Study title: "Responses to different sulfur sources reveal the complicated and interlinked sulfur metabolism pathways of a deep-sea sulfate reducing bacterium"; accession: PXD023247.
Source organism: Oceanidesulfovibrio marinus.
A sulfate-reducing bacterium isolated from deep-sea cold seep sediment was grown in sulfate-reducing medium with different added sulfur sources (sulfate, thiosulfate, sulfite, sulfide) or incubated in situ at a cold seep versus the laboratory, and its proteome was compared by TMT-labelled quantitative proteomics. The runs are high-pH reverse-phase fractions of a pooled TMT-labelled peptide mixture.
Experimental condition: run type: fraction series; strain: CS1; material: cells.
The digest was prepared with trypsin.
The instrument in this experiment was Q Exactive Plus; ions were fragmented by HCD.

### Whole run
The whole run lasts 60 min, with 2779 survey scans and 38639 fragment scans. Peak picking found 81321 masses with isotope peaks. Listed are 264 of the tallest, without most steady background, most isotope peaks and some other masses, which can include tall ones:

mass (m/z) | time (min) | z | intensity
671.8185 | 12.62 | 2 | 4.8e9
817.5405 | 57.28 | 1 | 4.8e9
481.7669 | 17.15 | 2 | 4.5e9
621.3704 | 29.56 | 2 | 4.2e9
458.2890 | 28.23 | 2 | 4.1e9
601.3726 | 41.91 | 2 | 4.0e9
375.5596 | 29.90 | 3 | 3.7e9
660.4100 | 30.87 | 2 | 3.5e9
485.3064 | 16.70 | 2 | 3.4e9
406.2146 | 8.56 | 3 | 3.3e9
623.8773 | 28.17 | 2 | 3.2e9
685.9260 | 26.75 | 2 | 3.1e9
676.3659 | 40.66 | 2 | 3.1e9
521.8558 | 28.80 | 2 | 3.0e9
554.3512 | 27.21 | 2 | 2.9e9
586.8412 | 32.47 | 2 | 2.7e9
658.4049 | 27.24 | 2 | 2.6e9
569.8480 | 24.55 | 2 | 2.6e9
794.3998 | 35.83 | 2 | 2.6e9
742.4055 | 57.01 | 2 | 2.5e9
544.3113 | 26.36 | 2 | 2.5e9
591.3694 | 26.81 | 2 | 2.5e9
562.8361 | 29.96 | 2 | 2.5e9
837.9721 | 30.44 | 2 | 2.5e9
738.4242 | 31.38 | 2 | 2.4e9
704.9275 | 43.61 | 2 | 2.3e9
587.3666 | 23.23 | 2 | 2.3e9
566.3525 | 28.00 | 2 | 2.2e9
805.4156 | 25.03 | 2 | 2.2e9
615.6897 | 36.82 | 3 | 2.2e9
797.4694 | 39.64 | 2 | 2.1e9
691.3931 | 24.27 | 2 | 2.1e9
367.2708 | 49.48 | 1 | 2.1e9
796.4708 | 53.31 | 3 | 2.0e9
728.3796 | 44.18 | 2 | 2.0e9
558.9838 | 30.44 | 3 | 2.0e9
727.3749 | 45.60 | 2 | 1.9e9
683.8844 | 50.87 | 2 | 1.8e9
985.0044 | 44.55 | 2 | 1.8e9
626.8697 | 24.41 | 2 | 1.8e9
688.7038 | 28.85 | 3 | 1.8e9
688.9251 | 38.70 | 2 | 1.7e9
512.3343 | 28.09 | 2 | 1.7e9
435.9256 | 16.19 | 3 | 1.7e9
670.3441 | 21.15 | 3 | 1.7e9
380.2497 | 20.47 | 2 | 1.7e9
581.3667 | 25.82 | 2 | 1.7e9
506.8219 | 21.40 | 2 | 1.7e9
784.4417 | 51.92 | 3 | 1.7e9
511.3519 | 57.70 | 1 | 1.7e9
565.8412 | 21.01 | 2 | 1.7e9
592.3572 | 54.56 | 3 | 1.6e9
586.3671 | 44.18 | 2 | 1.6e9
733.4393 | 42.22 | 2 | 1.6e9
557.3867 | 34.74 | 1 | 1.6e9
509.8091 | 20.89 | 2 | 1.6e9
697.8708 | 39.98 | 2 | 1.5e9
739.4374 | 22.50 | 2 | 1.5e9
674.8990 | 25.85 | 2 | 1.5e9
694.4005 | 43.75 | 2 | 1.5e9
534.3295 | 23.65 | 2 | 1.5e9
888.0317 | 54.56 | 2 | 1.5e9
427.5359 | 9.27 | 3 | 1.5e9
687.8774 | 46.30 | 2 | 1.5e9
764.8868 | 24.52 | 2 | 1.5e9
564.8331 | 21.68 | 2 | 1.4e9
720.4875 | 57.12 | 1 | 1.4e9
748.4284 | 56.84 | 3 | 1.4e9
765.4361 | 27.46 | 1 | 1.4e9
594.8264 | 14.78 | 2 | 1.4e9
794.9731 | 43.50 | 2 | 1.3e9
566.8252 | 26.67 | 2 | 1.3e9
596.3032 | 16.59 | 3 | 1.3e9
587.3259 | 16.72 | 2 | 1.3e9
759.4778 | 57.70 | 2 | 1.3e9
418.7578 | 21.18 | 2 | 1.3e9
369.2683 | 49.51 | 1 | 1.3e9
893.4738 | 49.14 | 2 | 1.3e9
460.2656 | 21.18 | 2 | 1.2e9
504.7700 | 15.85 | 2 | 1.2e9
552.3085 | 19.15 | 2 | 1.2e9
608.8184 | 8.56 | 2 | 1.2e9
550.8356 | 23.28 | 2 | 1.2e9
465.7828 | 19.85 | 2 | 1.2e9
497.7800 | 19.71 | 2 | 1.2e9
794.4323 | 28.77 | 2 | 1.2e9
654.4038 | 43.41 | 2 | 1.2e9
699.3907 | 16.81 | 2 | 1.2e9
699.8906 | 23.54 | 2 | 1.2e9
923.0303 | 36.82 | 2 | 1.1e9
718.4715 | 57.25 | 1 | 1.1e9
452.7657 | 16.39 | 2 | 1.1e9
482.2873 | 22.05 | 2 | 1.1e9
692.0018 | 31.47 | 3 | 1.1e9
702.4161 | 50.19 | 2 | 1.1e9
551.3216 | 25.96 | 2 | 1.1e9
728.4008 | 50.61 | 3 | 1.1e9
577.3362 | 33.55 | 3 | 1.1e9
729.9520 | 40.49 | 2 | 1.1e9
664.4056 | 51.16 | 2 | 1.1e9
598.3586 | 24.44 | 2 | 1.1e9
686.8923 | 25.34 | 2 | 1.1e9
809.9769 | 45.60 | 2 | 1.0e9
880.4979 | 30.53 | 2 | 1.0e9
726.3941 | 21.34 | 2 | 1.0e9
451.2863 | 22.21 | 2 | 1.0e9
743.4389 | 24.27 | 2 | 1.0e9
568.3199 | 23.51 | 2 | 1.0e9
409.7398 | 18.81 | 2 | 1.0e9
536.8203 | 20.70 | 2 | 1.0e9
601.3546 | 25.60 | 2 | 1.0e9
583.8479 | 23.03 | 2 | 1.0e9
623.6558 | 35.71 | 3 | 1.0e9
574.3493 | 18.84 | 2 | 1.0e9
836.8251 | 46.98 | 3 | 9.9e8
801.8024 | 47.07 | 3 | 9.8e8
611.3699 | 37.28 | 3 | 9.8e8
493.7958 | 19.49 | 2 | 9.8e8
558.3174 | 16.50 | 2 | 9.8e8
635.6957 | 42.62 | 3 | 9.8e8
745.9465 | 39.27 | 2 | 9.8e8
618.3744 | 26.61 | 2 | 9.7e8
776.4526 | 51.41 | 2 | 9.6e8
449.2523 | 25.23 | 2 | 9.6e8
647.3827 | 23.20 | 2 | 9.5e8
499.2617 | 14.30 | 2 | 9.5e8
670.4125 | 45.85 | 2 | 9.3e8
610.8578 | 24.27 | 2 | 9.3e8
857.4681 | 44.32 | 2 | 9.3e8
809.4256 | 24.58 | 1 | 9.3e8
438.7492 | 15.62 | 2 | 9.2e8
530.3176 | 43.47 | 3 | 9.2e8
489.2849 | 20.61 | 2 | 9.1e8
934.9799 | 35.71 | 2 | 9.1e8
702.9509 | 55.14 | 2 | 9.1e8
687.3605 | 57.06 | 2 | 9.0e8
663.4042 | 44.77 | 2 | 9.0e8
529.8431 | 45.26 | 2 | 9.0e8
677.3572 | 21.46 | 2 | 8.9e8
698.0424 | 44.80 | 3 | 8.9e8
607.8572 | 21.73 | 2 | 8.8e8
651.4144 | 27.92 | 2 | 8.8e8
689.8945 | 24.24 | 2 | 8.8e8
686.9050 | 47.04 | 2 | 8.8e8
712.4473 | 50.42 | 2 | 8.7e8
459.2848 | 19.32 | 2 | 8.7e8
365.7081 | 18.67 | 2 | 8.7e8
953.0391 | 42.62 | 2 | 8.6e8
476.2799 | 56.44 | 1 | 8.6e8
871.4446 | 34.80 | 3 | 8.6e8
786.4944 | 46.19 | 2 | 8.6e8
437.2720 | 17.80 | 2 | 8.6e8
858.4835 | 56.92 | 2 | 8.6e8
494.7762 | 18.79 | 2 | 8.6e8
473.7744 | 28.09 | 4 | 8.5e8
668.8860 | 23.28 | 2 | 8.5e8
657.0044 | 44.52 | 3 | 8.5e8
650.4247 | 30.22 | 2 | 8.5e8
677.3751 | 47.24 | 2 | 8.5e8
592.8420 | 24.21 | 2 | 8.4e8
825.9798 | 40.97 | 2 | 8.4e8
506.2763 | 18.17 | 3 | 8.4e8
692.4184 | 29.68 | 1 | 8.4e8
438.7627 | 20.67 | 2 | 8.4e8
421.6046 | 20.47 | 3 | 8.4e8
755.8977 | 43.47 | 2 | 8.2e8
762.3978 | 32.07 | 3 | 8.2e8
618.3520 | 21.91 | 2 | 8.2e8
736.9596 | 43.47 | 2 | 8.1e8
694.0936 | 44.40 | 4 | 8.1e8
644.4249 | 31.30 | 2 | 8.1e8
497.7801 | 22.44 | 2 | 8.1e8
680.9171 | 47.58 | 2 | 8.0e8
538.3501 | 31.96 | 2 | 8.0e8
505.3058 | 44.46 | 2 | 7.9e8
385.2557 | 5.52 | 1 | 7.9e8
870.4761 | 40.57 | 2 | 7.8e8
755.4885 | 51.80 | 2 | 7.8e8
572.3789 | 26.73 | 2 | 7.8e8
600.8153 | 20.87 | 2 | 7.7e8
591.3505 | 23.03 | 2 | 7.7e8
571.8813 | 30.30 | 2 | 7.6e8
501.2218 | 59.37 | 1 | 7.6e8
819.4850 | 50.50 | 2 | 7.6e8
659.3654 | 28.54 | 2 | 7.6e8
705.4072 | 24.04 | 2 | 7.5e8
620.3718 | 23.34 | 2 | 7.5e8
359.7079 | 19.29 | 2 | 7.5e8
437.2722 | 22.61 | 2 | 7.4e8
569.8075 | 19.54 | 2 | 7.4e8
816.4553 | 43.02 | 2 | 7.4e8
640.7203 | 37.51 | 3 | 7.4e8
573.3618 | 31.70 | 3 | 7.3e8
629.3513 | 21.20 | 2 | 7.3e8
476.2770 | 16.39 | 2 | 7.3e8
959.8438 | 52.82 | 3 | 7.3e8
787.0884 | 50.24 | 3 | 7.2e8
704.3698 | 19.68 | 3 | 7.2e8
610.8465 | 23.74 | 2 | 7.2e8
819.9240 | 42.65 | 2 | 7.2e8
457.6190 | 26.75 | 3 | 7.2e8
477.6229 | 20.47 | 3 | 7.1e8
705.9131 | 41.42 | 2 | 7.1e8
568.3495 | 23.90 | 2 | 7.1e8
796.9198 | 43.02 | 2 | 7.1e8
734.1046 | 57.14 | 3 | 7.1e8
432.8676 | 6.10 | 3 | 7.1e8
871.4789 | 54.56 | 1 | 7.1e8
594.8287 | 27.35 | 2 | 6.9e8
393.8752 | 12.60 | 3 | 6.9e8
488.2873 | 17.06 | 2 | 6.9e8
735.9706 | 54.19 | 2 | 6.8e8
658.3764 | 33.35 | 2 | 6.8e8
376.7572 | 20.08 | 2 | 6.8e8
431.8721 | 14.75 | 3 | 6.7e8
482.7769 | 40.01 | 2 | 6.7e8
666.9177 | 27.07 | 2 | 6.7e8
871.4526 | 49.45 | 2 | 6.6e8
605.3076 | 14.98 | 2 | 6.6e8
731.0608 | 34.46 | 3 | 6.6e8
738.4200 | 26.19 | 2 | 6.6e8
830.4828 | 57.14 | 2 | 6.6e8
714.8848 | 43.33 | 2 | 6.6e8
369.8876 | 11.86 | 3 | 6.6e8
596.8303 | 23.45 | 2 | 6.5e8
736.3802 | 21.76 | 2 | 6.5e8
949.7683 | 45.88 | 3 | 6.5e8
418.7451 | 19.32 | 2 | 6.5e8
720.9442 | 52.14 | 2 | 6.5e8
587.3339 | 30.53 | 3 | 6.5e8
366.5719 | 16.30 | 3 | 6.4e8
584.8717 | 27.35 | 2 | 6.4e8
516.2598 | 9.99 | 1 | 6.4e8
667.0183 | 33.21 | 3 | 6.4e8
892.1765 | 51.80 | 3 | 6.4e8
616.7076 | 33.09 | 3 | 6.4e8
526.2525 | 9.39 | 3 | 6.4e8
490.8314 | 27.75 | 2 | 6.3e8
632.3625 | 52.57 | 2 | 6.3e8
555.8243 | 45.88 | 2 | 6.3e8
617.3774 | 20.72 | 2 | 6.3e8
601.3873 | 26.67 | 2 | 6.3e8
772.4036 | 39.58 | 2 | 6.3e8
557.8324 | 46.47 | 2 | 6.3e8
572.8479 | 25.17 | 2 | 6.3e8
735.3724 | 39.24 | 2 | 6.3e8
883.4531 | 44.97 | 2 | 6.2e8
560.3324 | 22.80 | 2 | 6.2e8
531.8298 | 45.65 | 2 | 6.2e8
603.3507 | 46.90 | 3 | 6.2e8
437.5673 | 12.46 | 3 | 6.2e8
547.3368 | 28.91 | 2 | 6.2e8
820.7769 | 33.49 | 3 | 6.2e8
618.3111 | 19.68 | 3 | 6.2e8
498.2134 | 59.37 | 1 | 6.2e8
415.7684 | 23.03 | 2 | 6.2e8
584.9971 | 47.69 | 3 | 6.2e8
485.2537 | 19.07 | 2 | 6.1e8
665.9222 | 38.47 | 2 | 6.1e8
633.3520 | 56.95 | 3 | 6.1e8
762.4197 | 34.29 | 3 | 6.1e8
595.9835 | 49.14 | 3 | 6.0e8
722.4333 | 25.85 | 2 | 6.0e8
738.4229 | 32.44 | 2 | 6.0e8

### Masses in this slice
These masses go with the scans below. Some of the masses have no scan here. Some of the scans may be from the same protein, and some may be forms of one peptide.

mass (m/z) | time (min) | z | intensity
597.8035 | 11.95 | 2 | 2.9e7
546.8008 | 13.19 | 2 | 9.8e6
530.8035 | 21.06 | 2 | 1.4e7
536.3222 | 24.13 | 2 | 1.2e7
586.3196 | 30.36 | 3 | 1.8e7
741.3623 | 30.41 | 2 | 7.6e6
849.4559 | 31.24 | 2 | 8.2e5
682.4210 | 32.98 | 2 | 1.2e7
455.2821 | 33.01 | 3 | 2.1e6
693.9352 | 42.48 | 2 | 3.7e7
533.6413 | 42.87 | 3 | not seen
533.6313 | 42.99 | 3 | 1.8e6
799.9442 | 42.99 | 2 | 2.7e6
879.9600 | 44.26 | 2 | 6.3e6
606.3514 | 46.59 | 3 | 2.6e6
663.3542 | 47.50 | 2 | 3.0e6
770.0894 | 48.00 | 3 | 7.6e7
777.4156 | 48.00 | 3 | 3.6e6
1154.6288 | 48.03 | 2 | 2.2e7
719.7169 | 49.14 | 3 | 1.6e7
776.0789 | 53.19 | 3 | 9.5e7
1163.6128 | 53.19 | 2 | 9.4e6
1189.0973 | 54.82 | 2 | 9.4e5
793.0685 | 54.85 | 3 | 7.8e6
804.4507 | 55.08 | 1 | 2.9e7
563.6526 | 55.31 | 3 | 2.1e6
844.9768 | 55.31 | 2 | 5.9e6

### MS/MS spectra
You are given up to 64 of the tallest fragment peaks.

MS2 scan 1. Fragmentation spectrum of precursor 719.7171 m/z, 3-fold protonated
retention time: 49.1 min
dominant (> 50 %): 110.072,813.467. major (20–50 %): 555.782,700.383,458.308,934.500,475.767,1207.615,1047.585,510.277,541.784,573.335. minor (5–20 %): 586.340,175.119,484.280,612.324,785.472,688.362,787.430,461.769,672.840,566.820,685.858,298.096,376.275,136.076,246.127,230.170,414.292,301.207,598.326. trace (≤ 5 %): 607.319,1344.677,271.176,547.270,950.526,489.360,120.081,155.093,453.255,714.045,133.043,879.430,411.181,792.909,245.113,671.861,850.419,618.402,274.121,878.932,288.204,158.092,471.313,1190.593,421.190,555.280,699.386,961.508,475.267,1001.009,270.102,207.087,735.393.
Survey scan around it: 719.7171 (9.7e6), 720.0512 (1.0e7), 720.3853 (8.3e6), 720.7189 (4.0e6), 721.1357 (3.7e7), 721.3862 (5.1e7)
Shortlist:
  [TMT6plex]-AIGDNLHC[Carbamidomethyl]IFVDN[Deamidated]GLLR: very strong
Source protein: GMP synthase [glutamine-hydrolyzing] (guaA, A0A6M4X9F0)
Labelled peaks: 110.072 is immonium H | 120.081 is immonium F | 133.043 is immonium C(cam) | 158.092 is y1-NH3 | 175.119 is y1 | 230.170 is tag ion | 246.127 is int(C[Carbamidomethyl]I-CO) | 270.102 is int(HC[Carbamidomethyl]-CO) | 271.176 is y2-NH3 | 274.121 is int(C[Carbamidomethyl]I) | 288.204 is y2 | 298.096 is int(HC[Carbamidomethyl]) | 301.207 is b1 | 411.181 is int(LHC[Carbamidomethyl]) | 414.292 is b2 | 421.190 is int(C[Carbamidomethyl]IF) | 458.308 is y4 | 471.313 is b3 | 475.767 is b7++ | 547.270 is b8-NH3++ | 555.782 is b8++ | 573.335 is y5 | 586.340 is b4 | 612.324 is b9++ | 672.840 is y11++ | 685.858 is b10++ | 688.362 is y6 | 700.383 is b5 | 714.045 is prec-NH3+++ | 735.393 is b11++ | 785.472 is a6 | 787.430 is y7 | 792.909 is b12++ | 813.467 is b6 | 850.419 is b13++ | 878.932 is b14++ | 879.430 is b14++ M+1 | 934.500 is y8 | 950.526 is b7 | 1047.585 is y9 | 1190.593 is y10-NH3 | 1207.615 is y10 | 1344.677 is y11

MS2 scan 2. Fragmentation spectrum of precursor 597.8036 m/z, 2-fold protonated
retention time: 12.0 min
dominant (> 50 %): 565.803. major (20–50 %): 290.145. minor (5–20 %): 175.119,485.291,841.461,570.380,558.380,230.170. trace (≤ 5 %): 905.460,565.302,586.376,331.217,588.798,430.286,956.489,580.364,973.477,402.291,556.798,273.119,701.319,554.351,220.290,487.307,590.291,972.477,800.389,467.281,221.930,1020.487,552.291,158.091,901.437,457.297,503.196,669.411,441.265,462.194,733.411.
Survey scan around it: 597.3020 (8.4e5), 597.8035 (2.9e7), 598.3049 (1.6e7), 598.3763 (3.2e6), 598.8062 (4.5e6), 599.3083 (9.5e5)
Shortlist:
  [TMT6plex]-TVGVM[Oxidation]GDDR: very strong
Source protein: GMP synthase [glutamine-hydrolyzing] (guaA, A0A6M4X9F0)
Labelled peaks: 158.091 is y1-NH3 | 175.119 is y1 | 230.170 is tag ion | 273.119 is y2-NH3 | 290.145 is y2 | 331.217 is b1 | 402.291 is a2 | 430.286 is b2 | 462.194 is y4 | 487.307 is b3 | 558.380 is a4 | 565.803 is prec-CH4SO++ | 586.376 is b4 | 588.798 is prec-H2O++ | 669.411 is b5-CH4SO | 701.319 is y7-CH4SO | 733.411 is b5 | 800.389 is y8-CH4SO | 841.461 is b7-CH4SO | 905.460 is b7 | 956.489 is b8-CH4SO | 1020.487 is b8

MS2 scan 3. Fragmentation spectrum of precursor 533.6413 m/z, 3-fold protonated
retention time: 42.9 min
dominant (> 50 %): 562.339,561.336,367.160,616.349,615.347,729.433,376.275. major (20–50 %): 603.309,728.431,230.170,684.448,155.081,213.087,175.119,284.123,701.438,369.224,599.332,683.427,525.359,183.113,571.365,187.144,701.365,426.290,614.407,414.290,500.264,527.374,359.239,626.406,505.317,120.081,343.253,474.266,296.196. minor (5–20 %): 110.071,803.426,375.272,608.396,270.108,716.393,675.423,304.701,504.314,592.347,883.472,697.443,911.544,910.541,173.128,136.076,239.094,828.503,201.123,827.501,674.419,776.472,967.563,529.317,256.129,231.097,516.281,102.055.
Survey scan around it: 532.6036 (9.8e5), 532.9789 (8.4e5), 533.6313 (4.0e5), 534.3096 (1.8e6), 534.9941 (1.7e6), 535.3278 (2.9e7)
Shortlist:
  [TMT6plex]-LAN[Deamidated]GDLSVVMPPR: weak
Source protein: HAMP domain-containing protein (E8L03_08445, A0ABX6NED7), if the peptide is right
Labelled peaks: 175.119 is y1 | 230.170 is tag ion | 343.253 is b1 | 369.224 is y3 | 414.290 is b2 | 500.264 is y4 | 529.317 is b3 | 599.332 is y5 | 701.365 is b5 | 883.472 is b7-H2O

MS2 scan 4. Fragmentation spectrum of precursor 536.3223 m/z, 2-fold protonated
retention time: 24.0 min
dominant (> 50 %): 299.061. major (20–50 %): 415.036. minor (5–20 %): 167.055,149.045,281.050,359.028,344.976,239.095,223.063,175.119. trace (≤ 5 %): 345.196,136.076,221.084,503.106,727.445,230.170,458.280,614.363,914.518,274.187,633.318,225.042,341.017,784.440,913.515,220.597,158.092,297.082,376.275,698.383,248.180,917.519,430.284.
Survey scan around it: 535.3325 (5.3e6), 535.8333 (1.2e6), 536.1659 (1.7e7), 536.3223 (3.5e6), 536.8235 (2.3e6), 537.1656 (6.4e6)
Shortlist:
  [TMT6plex]-DIPAGTLR: moderate
  [TMT6plex]-DLQTPIR: very weak
Source protein: Type II toxin-antitoxin system HicA family toxin (E8L03_20705, A0ABX6NMA9), if the peptide is right
Labelled peaks for the first candidate: 158.092 is y1-NH3 | 175.119 is y1 | 230.170 is tag ion | 345.196 is b1 | 430.284 is a2 | 458.280 is b2 | 614.363 is y6 | 727.445 is y7 | 784.440 is b6

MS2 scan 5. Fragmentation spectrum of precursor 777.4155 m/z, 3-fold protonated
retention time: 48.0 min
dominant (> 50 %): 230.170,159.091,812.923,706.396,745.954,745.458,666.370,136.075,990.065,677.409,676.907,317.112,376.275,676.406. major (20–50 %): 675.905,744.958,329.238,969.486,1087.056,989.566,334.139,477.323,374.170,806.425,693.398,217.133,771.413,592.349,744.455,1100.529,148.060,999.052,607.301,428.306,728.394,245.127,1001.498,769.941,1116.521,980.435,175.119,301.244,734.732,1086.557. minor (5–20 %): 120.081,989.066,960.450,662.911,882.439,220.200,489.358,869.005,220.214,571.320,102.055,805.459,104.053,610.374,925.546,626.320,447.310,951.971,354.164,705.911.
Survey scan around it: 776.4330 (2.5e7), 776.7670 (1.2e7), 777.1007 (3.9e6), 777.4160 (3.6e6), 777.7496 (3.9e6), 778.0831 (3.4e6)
Shortlist:
  [TMT6plex]-VVYDISSK[TMT6plex]PPSTIEWE, carrying a sodium ion in place of a proton (+21.982 Da) at an undetermined site: weak
Source protein: GMP synthase [glutamine-hydrolyzing] (guaA, A0A6M4X9F0), if the peptide is right
Labelled peaks: 102.055 is immonium E | 136.075 is immonium Y | 148.060 is y1 | 159.091 is immonium W | 230.170 is tag ion | 301.244 is a1 | 329.238 is b1 | 334.139 is y2 | 428.306 is b2 | 675.905 is b8++ | 676.406 is b8++ M+1 | 676.907 is b8++ M+2 | 677.409 is b8++ M+3 | 706.396 is b4 | 771.413 is prec-H2O+++ | 812.923 is y12++ | 951.971 is y14++ | 980.435 is y8 | 999.052 is b14++ | 1001.498 is y15++

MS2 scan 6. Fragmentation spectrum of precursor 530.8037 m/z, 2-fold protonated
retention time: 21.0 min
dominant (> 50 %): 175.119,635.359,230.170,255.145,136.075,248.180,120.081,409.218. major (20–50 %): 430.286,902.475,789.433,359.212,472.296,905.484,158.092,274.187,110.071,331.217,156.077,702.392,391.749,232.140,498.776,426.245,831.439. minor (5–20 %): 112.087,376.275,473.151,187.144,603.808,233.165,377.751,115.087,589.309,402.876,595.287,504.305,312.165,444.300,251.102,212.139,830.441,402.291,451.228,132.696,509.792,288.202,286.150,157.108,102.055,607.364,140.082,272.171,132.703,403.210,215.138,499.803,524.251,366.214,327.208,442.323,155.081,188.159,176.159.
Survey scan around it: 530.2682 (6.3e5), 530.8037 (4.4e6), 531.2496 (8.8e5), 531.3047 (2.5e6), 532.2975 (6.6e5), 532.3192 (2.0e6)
Shortlist:
  [TMT6plex]-EIYPGPR: very strong
Source protein: Histidinol-phosphatase (DQK91_00845, A0A6P1ZL30)
Labelled peaks: 102.055 is immonium E | 112.087 is immonium R-NH3 | 136.075 is immonium Y | 155.081 is int(PG) | 157.108 is y1-H2O | 158.092 is y1-NH3 | 175.119 is y1 | 230.170 is tag ion | 255.145 is y2-NH3 | 272.171 is y2 | 312.165 is y3-NH3 | 331.217 is a1 | 359.212 is b1 | 409.218 is y4-NH3 | 426.245 is y4 | 444.300 is a2 | 472.296 is b2 | 589.309 is y5 | 607.364 is a3 | 635.359 is b3 | 702.392 is y6 | 789.433 is b5

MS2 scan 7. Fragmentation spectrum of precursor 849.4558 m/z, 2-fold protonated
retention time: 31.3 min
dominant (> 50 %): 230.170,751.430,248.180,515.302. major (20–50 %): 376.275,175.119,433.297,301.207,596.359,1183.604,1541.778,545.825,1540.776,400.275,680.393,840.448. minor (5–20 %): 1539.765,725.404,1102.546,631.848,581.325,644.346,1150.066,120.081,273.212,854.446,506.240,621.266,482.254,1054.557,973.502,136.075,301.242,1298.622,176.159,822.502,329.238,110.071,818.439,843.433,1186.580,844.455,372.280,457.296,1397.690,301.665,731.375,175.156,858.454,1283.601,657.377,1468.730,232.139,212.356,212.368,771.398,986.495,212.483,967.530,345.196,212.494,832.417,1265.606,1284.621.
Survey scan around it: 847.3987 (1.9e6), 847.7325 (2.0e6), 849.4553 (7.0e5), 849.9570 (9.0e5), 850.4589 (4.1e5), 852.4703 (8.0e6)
Shortlist:
  [TMT6plex]-AVN[Deamidated]ESLEEYGK[TMT6plex]: very strong
Source protein: Lon protease (lon, A0ABX6NC79)
Labelled peaks: 136.075 is immonium Y | 230.170 is tag ion | 273.212 is a1 | 301.207 is b1 | 372.280 is a2 | 376.275 is y1 | 400.275 is b2 | 433.297 is y2 | 515.302 is b3 | 596.359 is y3 | 644.346 is b4 | 725.404 is y4 | 731.375 is b5 | 840.448 is prec-H2O++ | 844.455 is b6 | 854.446 is y5 | 967.530 is y6 | 973.502 is b7 | 1054.557 is y7 | 1102.546 is b8 | 1183.604 is y8 | 1265.606 is b9 | 1298.622 is y9 | 1397.690 is y10

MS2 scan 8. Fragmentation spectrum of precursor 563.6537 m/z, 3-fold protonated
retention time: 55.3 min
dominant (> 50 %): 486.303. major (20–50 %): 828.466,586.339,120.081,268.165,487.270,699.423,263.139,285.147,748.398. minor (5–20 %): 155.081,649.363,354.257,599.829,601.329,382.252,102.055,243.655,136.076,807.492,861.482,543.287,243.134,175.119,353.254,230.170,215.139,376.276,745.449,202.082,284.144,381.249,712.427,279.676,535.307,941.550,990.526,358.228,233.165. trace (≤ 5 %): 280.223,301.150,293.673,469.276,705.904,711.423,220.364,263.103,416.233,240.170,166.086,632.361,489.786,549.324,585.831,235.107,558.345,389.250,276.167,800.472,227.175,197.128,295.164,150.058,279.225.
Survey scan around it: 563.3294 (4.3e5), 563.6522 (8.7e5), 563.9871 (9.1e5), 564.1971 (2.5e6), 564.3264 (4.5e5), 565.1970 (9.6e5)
Shortlist:
  [TMT6plex]-QEVLEIFDPLTR: very strong
Source protein: Lon protease (lon, A0ABX6NC79)
Labelled peaks: 102.055 is immonium E | 120.081 is immonium F | 175.119 is y1 | 197.128 is int(LT-H2O) | 215.139 is int(LT) | 230.170 is tag ion | 235.107 is int(FD-CO) | 243.134 is int(LE) | 243.655 is y4++ | 263.103 is int(FD) | 276.167 is y2 | 358.228 is b1 | 389.250 is y3 | 469.276 is y4-NH3 | 486.303 is y4 | 487.270 is b2 | 558.345 is a3 | 586.339 is b3 | 601.329 is y5 | 699.423 is b4 | 748.398 is y6 | 800.472 is a5 | 828.466 is b5 | 861.482 is y7 | 941.550 is b6 | 990.526 is y8

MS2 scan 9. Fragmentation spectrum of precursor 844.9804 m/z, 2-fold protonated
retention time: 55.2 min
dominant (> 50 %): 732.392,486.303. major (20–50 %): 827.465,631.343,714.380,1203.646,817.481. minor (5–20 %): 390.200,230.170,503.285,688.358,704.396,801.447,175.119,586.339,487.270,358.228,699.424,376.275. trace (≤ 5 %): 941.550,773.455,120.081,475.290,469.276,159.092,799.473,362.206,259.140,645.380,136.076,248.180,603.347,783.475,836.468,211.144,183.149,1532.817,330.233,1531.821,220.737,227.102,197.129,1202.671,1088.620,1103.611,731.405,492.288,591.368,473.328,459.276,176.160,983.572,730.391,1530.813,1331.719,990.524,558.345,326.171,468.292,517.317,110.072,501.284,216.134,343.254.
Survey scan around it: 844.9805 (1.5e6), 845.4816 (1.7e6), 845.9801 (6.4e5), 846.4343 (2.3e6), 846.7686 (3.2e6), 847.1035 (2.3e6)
Same neutral mass as scan 8, at another charge and at about the same time. Recurring here: scan 8's b1, b2, b3, b4, b6, y1, y4 and y8.
Shortlist:
  [TMT6plex]-QEVLEIFDPLTR: strong
Source protein: Lon protease (lon, A0ABX6NC79)
Labelled peaks: 120.081 is immonium F | 175.119 is y1 | 230.170 is tag ion | 259.140 is y2-NH3 | 326.171 is int(DPL) | 330.233 is a1 | 358.228 is b1 | 390.200 is int(EIF) | 459.276 is a2 | 468.292 is y4-H2O | 469.276 is y4-NH3 | 486.303 is y4 | 487.270 is b2 | 503.285 is int(LEIF) | 558.345 is a3 | 586.339 is b3 | 699.424 is b4 | 730.391 is y6-H2O | 836.468 is prec-NH3++ | 941.550 is b6 | 990.524 is y8 | 1088.620 is b7 | 1103.611 is y9 | 1202.671 is y10 | 1203.646 is b8 | 1331.719 is y11

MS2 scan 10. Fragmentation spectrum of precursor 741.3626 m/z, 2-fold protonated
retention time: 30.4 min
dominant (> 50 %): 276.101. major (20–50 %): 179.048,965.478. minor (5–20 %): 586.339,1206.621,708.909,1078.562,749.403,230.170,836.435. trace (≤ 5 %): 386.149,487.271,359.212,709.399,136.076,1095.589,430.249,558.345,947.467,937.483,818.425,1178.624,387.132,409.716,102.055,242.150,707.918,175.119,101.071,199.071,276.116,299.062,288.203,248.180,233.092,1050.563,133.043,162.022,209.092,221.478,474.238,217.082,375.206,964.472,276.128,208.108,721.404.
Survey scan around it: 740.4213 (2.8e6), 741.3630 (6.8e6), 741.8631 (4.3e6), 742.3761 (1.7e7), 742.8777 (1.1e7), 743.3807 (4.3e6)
Shortlist:
  [TMT6plex]-EAGVYSEIQPC[Carbamidomethyl]: very strong
Source protein: GMP synthase [glutamine-hydrolyzing] (guaA, A0A6M4X9F0)
Labelled peaks: 101.071 is immonium Q | 102.055 is immonium E | 133.043 is immonium C(cam) | 136.076 is immonium Y | 179.048 is y1 | 199.071 is int(SE-H2O) | 217.082 is int(SE) | 230.170 is tag ion | 242.150 is int(IQ) | 276.101 is y2 | 359.212 is b1 | 386.149 is y3-H2O | 387.132 is y3-NH3 | 430.249 is b2 | 487.271 is b3 | 558.345 is a4 | 586.339 is b4 | 721.404 is a5 | 749.403 is b5 | 818.425 is b6-H2O | 836.435 is b6 | 937.483 is a7 | 947.467 is b7-H2O | 965.478 is b7 | 1050.563 is a8 | 1078.562 is b8 | 1178.624 is a9 | 1206.621 is b9

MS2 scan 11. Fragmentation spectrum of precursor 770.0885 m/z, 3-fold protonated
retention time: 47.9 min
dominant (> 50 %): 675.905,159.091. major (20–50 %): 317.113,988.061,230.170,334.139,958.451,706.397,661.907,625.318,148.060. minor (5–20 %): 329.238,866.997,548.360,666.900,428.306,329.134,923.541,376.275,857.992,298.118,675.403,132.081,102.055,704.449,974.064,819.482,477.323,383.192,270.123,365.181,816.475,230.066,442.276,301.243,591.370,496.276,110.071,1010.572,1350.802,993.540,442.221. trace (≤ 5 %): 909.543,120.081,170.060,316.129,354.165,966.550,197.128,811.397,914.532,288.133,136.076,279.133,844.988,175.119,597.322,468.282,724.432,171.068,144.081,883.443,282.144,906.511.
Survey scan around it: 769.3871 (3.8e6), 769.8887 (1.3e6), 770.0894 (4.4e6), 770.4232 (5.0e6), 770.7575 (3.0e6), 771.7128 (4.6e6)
Shortlist:
  [TMT6plex]-VVYDISSK[TMT6plex]PPSTIEWE: very strong
Source protein: GMP synthase [glutamine-hydrolyzing] (guaA, A0A6M4X9F0)
Labelled peaks: 102.055 is immonium E | 136.076 is immonium Y | 148.060 is y1 | 159.091 is immonium W | 230.170 is tag ion | 282.144 is int(PPS) | 301.243 is a1 | 316.129 is y2-H2O | 329.238 is b1 | 334.139 is y2 | 383.192 is int(PPST) | 428.306 is b2 | 496.276 is int(PPSTI) | 591.370 is b3 | 625.318 is int(PPSTIE) | 666.900 is b8-H2O++ | 675.905 is b8++ | 706.397 is b4 | 724.432 is b9++ | 816.475 is b11++ | 819.482 is b5 | 857.992 is b12-H2O++ | 866.997 is b12++ | 906.511 is b6 | 914.532 is b13-H2O++ | 923.541 is b13++ | 958.451 is y8 | 988.061 is b14++ | 993.540 is b7 | 1350.802 is b8

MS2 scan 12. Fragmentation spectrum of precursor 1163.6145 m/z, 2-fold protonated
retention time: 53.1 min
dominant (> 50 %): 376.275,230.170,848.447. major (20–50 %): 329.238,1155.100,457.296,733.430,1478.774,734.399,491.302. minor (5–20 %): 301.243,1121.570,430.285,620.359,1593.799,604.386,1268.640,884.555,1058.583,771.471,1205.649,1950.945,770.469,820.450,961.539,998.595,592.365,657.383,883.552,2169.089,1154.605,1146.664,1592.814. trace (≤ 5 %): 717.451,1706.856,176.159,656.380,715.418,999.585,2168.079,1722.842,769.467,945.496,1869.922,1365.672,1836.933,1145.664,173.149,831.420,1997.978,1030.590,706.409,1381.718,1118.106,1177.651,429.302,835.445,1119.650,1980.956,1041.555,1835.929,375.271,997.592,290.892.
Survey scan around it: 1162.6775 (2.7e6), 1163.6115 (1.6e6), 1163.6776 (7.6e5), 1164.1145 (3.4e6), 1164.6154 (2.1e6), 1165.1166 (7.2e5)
Shortlist:
  [TMT6plex]-VQYNNPLFC[Carbamidomethyl]LDEIDK[TMT6plex]: very strong
Source protein: Lon protease (lon, A0ABX6NC79)
Labelled peaks: 230.170 is tag ion | 301.243 is a1 | 329.238 is b1 | 376.275 is y1 | 429.302 is a2 | 457.296 is b2 | 491.302 is y2 | 592.365 is a3 | 604.386 is y3 | 620.359 is b3 | 706.409 is a4 | 715.418 is y4-H2O | 733.430 is y4 | 734.399 is b4 | 820.450 is a5 | 831.420 is b5-NH3 | 848.447 is b5 | 945.496 is b6 | 961.539 is y6 | 1030.590 is a7 | 1041.555 is b7-NH3 | 1058.583 is b7 | 1121.570 is y7 | 1154.605 is prec-H2O++ | 1155.100 is prec-NH3++ | 1177.651 is a8 | 1205.649 is b8 | 1268.640 is y8 | 1365.672 is b9 | 1381.718 is y9 | 1478.774 is b10 | 1592.814 is y11 | 1593.799 is b11 | 1706.856 is y12 | 1722.842 is b12 | 1835.929 is b13 | 1836.933 is b13 M+1 | 1869.922 is y13 | 1950.945 is b14 | 1980.956 is y14-NH3 | 1997.978 is y14

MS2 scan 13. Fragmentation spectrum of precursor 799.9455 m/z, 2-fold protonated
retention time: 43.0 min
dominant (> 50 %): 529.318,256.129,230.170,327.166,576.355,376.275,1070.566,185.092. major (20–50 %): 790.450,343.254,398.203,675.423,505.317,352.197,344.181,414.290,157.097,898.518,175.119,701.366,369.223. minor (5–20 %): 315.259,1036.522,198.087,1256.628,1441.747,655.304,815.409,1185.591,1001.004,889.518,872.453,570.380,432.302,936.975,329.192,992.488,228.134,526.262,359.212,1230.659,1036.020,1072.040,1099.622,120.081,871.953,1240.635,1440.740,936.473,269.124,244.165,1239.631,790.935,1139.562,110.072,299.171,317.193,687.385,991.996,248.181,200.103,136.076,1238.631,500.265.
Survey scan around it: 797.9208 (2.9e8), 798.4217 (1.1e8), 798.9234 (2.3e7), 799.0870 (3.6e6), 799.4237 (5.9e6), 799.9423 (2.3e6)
Shortlist:
  [TMT6plex]-LAN[Deamidated]GDLSVVMPPR: very strong
Source protein: HAMP domain-containing protein (E8L03_08445, A0ABX6NED7)
Labelled peaks: 175.119 is y1 | 230.170 is tag ion | 315.259 is a1 | 343.254 is b1 | 352.197 is y3-NH3 | 369.223 is y3 | 414.290 is b2 | 500.265 is y4 | 529.318 is b3 | 701.366 is b5 | 790.935 is prec-H2O++ | 898.518 is y8 | 1070.566 is y10 | 1099.622 is b9 | 1185.591 is y11 | 1230.659 is b10 | 1256.628 is y12

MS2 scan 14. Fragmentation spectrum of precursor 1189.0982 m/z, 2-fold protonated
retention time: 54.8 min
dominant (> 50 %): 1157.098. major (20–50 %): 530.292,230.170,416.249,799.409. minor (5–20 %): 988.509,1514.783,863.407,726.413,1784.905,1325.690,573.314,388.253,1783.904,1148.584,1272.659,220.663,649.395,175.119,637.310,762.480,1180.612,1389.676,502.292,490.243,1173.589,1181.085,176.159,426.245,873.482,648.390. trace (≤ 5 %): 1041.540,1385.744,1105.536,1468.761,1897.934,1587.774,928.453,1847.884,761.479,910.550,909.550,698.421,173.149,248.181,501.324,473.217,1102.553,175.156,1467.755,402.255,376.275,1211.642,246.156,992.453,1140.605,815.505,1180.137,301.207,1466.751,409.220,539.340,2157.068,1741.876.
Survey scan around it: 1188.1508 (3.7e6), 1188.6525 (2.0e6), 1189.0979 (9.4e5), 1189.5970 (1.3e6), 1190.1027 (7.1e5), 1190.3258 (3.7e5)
Shortlist:
  [TMT6plex]-WNPVFDNAVLEPEFPM[Oxidation]AR: very strong
Source protein: Lon protease (lon, A0ABX6NC79)
Labelled peaks: 175.119 is y1 | 230.170 is tag ion | 246.156 is y2 | 388.253 is a1 | 416.249 is b1 | 426.245 is y4-CH4SO | 473.217 is y4-NH3 | 490.243 is y4 | 502.292 is a2 | 530.292 is b2 | 573.314 is y5-CH4SO | 637.310 is y5 | 698.421 is a4 | 726.413 is b4 | 799.409 is y7-CH4SO | 863.407 is y7 | 873.482 is b5 | 928.453 is y8-CH4SO | 988.509 is b6 | 992.453 is y8 | 1041.540 is y9-CH4SO | 1102.553 is b7 | 1105.536 is y9 | 1140.605 is y10-CH4SO | 1157.098 is prec-CH4SO++ | 1173.589 is b8 | 1211.642 is y11-CH4SO | 1272.659 is b9 | 1325.690 is y12-CH4SO | 1385.744 is b10 | 1389.676 is y12 | 1514.783 is b11 | 1587.774 is y14-CH4SO | 1783.904 is y16-CH4SO | 1784.905 is y16-CH4SO M+1 | 1847.884 is y16 | 1897.934 is y17-CH4SO

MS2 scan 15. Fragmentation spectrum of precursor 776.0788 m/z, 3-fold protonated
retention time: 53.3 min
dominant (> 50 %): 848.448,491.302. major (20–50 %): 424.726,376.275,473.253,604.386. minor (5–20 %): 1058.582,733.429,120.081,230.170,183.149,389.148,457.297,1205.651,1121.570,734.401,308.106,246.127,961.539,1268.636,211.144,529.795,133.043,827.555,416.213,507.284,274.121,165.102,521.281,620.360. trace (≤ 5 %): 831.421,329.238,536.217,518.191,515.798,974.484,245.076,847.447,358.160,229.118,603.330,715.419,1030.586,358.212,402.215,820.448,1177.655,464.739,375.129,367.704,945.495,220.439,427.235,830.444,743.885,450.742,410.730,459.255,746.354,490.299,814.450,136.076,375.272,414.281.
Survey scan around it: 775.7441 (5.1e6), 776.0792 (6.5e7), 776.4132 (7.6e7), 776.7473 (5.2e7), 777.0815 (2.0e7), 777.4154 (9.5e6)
The same neutral mass as scan 12, in a different charge state and at about the same time. Recurring here: scan 12's b8, y1, y2, y3, y4, y6, y7 and y8.
Shortlist:
  [TMT6plex]-VQYNNPLFC[Carbamidomethyl]LDEIDK[TMT6plex]: strong
  [TMT6plex]-VQYNNPLFC[Carbamidomethyl]DLEIDK[TMT6plex]: very weak
Source protein: Lon protease (lon, A0ABX6NC79)
Labelled peaks for the first candidate: 120.081 is immonium F | 133.043 is immonium C(cam) | 136.076 is immonium Y | 183.149 is int(PL-CO) | 211.144 is int(PL) | 229.118 is int(LD) | 230.170 is tag ion | 245.076 is int(DE) | 246.127 is int(C[Carbamidomethyl]L-CO) | 274.121 is int(C[Carbamidomethyl]L) | 308.106 is int(FC[Carbamidomethyl]) | 329.238 is b1 | 358.160 is int(LDE) | 358.212 is y4-H2O++ | 376.275 is y1 | 389.148 is int(C[Carbamidomethyl]LD) | 457.297 is b2 | 491.302 is y2 | 518.191 is int(C[Carbamidomethyl]LDE) | 536.217 is int(FC[Carbamidomethyl]LD) | 603.330 is b3-NH3 | 604.386 is y3 | 620.360 is b3 | 715.419 is y4-H2O | 733.429 is y4 | 734.401 is b4 | 746.354 is int(PLFC[Carbamidomethyl]LD) | 820.448 is a5 | 831.421 is b5-NH3 | 848.448 is b5 | 945.495 is b6 | 961.539 is y6 | 1030.586 is a7 | 1058.582 is b7 | 1121.570 is y7 | 1177.655 is a8 | 1205.651 is b8 | 1268.636 is y8

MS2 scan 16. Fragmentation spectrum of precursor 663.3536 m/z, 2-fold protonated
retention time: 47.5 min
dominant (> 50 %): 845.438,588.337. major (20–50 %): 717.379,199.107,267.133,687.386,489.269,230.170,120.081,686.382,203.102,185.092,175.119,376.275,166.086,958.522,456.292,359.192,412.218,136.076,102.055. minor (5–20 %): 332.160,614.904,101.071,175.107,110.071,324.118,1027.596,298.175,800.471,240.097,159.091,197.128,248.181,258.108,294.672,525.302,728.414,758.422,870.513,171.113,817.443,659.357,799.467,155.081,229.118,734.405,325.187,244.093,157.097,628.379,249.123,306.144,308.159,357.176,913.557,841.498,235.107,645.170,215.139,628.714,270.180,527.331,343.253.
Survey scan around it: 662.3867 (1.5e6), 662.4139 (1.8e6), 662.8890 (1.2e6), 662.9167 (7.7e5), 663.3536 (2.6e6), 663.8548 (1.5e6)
Shortlist:
  [TMT6plex]-AGMVEQITTF: very strong
Source protein: HAMP domain-containing protein (E8L03_08445, A0ABX6NED7)
Labelled peaks: 101.071 is immonium Q | 102.055 is immonium E | 120.081 is immonium F | 166.086 is y1 | 230.170 is tag ion | 249.123 is y2-H2O | 267.133 is y2 | 357.176 is int(VEQ) | 489.269 is b3 | 588.337 is b4 | 717.379 is b5 | 817.443 is a6 | 845.438 is b6 | 958.522 is b7

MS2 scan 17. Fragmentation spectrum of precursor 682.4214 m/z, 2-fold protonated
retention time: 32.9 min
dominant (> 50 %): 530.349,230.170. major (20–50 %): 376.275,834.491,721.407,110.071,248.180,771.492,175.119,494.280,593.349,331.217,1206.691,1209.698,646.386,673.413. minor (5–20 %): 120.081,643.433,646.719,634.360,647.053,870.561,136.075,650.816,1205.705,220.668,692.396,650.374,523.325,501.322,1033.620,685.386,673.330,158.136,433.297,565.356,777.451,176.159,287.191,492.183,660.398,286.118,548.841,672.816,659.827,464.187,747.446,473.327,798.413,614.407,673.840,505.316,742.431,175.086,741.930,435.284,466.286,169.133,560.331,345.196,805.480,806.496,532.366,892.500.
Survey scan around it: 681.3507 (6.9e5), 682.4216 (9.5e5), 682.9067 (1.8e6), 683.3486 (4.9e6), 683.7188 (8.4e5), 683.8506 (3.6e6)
Shortlist:
  [TMT6plex]-TYVGALPGK[TMT6plex]: very strong
Source protein: Lon protease (lon, A0ABX6NC79)
Labelled peaks: 136.075 is immonium Y | 230.170 is tag ion | 331.217 is b1 | 376.275 is y1 | 433.297 is y2 | 466.286 is a2 | 494.280 is b2 | 530.349 is y3 | 565.356 is a3 | 593.349 is b3 | 643.433 is y4 | 650.374 is b4 | 673.413 is prec-H2O++ | 721.407 is b5 | 771.492 is y6 | 806.496 is a6 | 834.491 is b6 | 870.561 is y7 | 1033.620 is y8

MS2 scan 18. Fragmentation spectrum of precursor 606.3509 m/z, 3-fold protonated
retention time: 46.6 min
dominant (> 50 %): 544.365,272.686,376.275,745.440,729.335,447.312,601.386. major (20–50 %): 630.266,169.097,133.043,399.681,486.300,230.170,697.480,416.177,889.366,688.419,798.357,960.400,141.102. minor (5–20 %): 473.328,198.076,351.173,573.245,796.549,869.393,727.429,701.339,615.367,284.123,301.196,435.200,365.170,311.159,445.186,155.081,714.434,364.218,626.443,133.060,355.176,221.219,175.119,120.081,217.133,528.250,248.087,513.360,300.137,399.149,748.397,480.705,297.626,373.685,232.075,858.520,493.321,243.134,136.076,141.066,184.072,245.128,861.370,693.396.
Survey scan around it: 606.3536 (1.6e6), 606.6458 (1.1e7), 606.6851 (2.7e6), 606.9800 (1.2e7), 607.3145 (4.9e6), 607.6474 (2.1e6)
Shortlist:
  K[TMT6plex]QEVLEIFDPLTR: very weak
Source protein: Lon protease (lon, A0ABX6NC79), if the peptide is right
Labelled peaks: 120.081 is immonium F | 175.119 is y1 | 230.170 is tag ion | 486.300 is y4 | 615.367 is b3 | 714.434 is b4 | 748.397 is y6

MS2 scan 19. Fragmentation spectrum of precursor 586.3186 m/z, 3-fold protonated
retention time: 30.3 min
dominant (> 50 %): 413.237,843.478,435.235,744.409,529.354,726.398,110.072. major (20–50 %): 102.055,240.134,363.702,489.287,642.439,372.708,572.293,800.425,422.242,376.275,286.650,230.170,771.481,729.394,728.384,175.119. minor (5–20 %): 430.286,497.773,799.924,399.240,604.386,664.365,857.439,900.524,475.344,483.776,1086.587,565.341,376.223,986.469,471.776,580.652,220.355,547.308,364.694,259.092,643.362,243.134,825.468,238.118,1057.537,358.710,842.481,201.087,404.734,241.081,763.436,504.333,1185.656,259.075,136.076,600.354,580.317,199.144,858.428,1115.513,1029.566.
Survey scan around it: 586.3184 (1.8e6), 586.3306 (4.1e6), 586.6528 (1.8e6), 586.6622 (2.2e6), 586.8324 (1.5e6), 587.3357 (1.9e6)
Shortlist:
  [TMT6plex]-SLVLEEEGVHPYR: very strong
Source protein: ABC transporter (DQK91_16805, A0A6P1ZCE5)
Labelled peaks: 102.055 is immonium E | 110.072 is immonium H | 136.076 is immonium Y | 175.119 is y1 | 230.170 is tag ion | 286.650 is y4++ | 364.694 is y6++ | 430.286 is b2 | 435.235 is y3 | 529.354 is b3 | 572.293 is y4 | 580.317 is prec-H2O+++ | 580.652 is prec-H2O+++ M+1 | 642.439 is b4 | 728.384 is y6 | 771.481 is b5 | 900.524 is b6 | 986.469 is y8 | 1029.566 is b7 | 1086.587 is b8 | 1115.513 is y9 | 1185.656 is b9

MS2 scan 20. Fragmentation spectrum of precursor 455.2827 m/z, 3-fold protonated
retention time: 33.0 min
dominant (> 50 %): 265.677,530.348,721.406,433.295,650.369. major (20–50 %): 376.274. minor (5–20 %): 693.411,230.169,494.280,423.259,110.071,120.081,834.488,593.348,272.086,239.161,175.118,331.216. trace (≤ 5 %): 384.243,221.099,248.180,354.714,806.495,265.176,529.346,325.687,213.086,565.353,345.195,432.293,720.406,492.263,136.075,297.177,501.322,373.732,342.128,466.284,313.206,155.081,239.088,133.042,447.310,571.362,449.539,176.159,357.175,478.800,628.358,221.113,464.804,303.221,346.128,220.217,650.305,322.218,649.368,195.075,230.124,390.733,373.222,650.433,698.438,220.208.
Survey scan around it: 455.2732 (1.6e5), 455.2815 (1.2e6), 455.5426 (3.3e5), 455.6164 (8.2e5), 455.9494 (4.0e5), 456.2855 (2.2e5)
The same neutral mass as scan 17, at another charge and at about the same time. Recurring here: scan 17's b2, b3, b4, b5, b6, y1, y2 and y3.
Shortlist:
  [TMT6plex]-TYVGALPGK[TMT6plex]: very strong
Source protein: Lon protease (lon, A0ABX6NC79)
Labelled peaks: 136.075 is immonium Y | 155.081 is int(PG) | 230.169 is tag ion | 265.677 is y3++ | 303.221 is a1 | 322.218 is y4++ | 331.216 is b1 | 376.274 is y1 | 433.295 is y2 | 466.284 is a2 | 494.280 is b2 | 530.348 is y3 | 565.353 is a3 | 593.348 is b3 | 650.369 is b4 | 693.411 is a5 | 721.406 is b5 | 806.495 is a6 | 834.488 is b6

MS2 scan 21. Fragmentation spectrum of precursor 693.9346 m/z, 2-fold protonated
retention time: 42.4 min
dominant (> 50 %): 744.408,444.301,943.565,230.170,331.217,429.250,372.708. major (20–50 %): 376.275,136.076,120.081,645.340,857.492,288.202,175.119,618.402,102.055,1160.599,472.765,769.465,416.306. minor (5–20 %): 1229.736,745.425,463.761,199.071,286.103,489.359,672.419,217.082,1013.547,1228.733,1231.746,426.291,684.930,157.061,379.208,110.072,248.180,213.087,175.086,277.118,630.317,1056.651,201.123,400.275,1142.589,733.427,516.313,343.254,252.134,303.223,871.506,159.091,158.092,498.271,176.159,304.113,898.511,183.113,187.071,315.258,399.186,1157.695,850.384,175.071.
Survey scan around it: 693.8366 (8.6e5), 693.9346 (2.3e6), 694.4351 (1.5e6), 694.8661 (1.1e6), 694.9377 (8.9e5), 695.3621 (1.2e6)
Shortlist:
  [TMT6plex]-TIPLDELK[TMT6plex]: very strong
Source protein: GMP synthase [glutamine-hydrolyzing] (guaA, A0A6M4X9F0)
Labelled peaks: 102.055 is immonium E | 230.170 is tag ion | 303.223 is a1 | 331.217 is b1 | 376.275 is y1 | 416.306 is a2 | 426.291 is b2-H2O | 444.301 is b2 | 489.359 is y2 | 618.402 is y3 | 684.930 is prec-H2O++ | 733.427 is y4 | 769.465 is b5 | 898.511 is b6 | 943.565 is y6 | 1056.651 is y7

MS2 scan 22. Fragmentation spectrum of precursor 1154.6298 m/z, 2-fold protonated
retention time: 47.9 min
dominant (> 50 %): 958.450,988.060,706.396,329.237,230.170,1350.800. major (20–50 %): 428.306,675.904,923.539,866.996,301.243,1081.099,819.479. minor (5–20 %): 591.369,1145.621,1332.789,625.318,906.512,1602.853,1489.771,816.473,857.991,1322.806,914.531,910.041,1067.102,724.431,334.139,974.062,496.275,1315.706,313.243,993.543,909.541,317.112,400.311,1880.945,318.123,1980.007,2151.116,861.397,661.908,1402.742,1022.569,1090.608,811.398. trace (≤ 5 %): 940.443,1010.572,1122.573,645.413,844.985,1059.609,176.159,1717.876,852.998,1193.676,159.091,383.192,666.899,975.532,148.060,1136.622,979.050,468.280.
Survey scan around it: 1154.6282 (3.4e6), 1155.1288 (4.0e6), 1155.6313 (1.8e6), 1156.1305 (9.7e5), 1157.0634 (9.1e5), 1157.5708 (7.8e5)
Same neutral mass as scan 11, at another charge and at about the same time. Recurring here: that scan's b9++, b11++, b12++, b13++, b14++, y1, y2 and y8.
Shortlist:
  [TMT6plex]-VVYDISSK[TMT6plex]PPSTIEWE: very strong
Source protein: GMP synthase [glutamine-hydrolyzing] (guaA, A0A6M4X9F0)
Labelled peaks: 148.060 is y1 | 159.091 is immonium W | 230.170 is tag ion | 301.243 is a1 | 329.237 is b1 | 334.139 is y2 | 383.192 is int(PPST) | 400.311 is a2 | 428.306 is b2 | 496.275 is int(PPSTI) | 591.369 is b3 | 625.318 is int(PPSTIE) | 645.413 is int(ISSK[TMT6plex]) | 666.899 is b8-H2O++ | 675.904 is b8++ | 706.396 is b4 | 724.431 is b9++ | 816.473 is b11++ | 819.479 is b5 | 857.991 is b12-H2O++ | 861.397 is y7 | 866.996 is b12++ | 906.512 is b6 | 914.531 is b13-H2O++ | 923.539 is b13++ | 940.443 is y8-H2O | 958.450 is y8 | 975.532 is b7-H2O | 979.050 is b14-H2O++ | 988.060 is b14++ | 993.543 is b7 | 1081.099 is b15++ | 1145.621 is prec-H2O++ | 1315.706 is y9 | 1322.806 is a8 | 1332.789 is b8-H2O | 1350.800 is b8 | 1402.742 is y10 | 1489.771 is y11 | 1602.853 is y12 | 1717.876 is y13 | 1880.945 is y14 | 1980.007 is y15

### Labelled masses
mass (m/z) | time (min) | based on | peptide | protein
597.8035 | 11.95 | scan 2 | [TMT6plex]-TVGVM[Oxidation]GDDR | guaA
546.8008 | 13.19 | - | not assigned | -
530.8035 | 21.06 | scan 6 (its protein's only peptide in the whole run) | [TMT6plex]-EIYPGPR | Histidinol-phosphatase (A0A6P1ZL30) (rests on one peptide)
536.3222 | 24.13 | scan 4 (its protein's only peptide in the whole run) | [TMT6plex]-DIPAGTLR (uncertain) | Type II toxin-antitoxin system HicA family toxin (A0ABX6NMA9), if the peptide is right (rests on one peptide)
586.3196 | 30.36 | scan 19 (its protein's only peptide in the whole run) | [TMT6plex]-SLVLEEEGVHPYR | ABC transporter (A0A6P1ZCE5) (rests on one peptide)
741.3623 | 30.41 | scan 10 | [TMT6plex]-EAGVYSEIQPC[Carbamidomethyl] | guaA
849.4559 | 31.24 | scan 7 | [TMT6plex]-AVN[Deamidated]ESLEEYGK[TMT6plex] | lon
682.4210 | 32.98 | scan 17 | [TMT6plex]-TYVGALPGK[TMT6plex] | lon
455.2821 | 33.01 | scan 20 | [TMT6plex]-TYVGALPGK[TMT6plex] | lon
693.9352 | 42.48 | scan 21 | [TMT6plex]-TIPLDELK[TMT6plex] | guaA
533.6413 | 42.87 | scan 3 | [TMT6plex]-LAN[Deamidated]GDLSVVMPPR (only a guess) | HAMP domain-containing protein (A0ABX6NED7), if the peptide is right
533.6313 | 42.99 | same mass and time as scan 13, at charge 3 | [TMT6plex]-LAN[Deamidated]GDLSVVMPPR | HAMP domain-containing protein (A0ABX6NED7)
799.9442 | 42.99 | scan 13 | [TMT6plex]-LAN[Deamidated]GDLSVVMPPR | HAMP domain-containing protein (A0ABX6NED7)
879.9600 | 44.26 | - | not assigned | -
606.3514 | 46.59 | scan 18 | K[TMT6plex]QEVLEIFDPLTR (only a guess) | lon, if the peptide is right
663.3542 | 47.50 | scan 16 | [TMT6plex]-AGMVEQITTF | HAMP domain-containing protein (A0ABX6NED7)
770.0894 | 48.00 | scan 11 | [TMT6plex]-VVYDISSK[TMT6plex]PPSTIEWE | guaA
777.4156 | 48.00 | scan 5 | [TMT6plex]-VVYDISSK[TMT6plex]PPSTIEWE + a sodium ion in place of a proton (+21.982 Da) (site open) (only a guess) | guaA, if the peptide is right
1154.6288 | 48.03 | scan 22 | [TMT6plex]-VVYDISSK[TMT6plex]PPSTIEWE | guaA
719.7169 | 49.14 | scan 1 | [TMT6plex]-AIGDNLHC[Carbamidomethyl]IFVDN[Deamidated]GLLR | guaA
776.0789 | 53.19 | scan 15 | [TMT6plex]-VQYNNPLFC[Carbamidomethyl]LDEIDK[TMT6plex] | lon
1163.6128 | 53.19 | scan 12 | [TMT6plex]-VQYNNPLFC[Carbamidomethyl]LDEIDK[TMT6plex] | lon
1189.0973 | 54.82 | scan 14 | [TMT6plex]-WNPVFDNAVLEPEFPM[Oxidation]AR | lon
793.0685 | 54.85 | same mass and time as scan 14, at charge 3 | [TMT6plex]-WNPVFDNAVLEPEFPM[Oxidation]AR | lon
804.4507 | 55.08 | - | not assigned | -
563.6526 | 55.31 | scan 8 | [TMT6plex]-QEVLEIFDPLTR | lon
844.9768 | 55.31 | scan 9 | [TMT6plex]-QEVLEIFDPLTR | lon

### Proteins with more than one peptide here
- Scans 1, 2, 10, 11, 21 and 22: 5 peptides of GMP synthase [glutamine-hydrolyzing] (guaA, A0A6M4X9F0). These scans cover residues 26-44, 241-257, 446-454 and 500-515 of its 515 residues. Scan 5 may belong here too.
- Scans 7, 8, 9, 12, 14, 15, 17 and 20: 5 peptides of Lon protease (lon, A0ABX6NC79). These scans cover residues 108-125, 145-155, 193-204, 409-417 and 425-439 of its 822 residues. Scan 18 may belong here too.
- Scans 13 and 16: 2 peptides of HAMP domain-containing protein (E8L03_08445, A0ABX6NED7). These scans cover residues 269-281 and 407-416 of its 580 residues. Scan 3 may belong here too.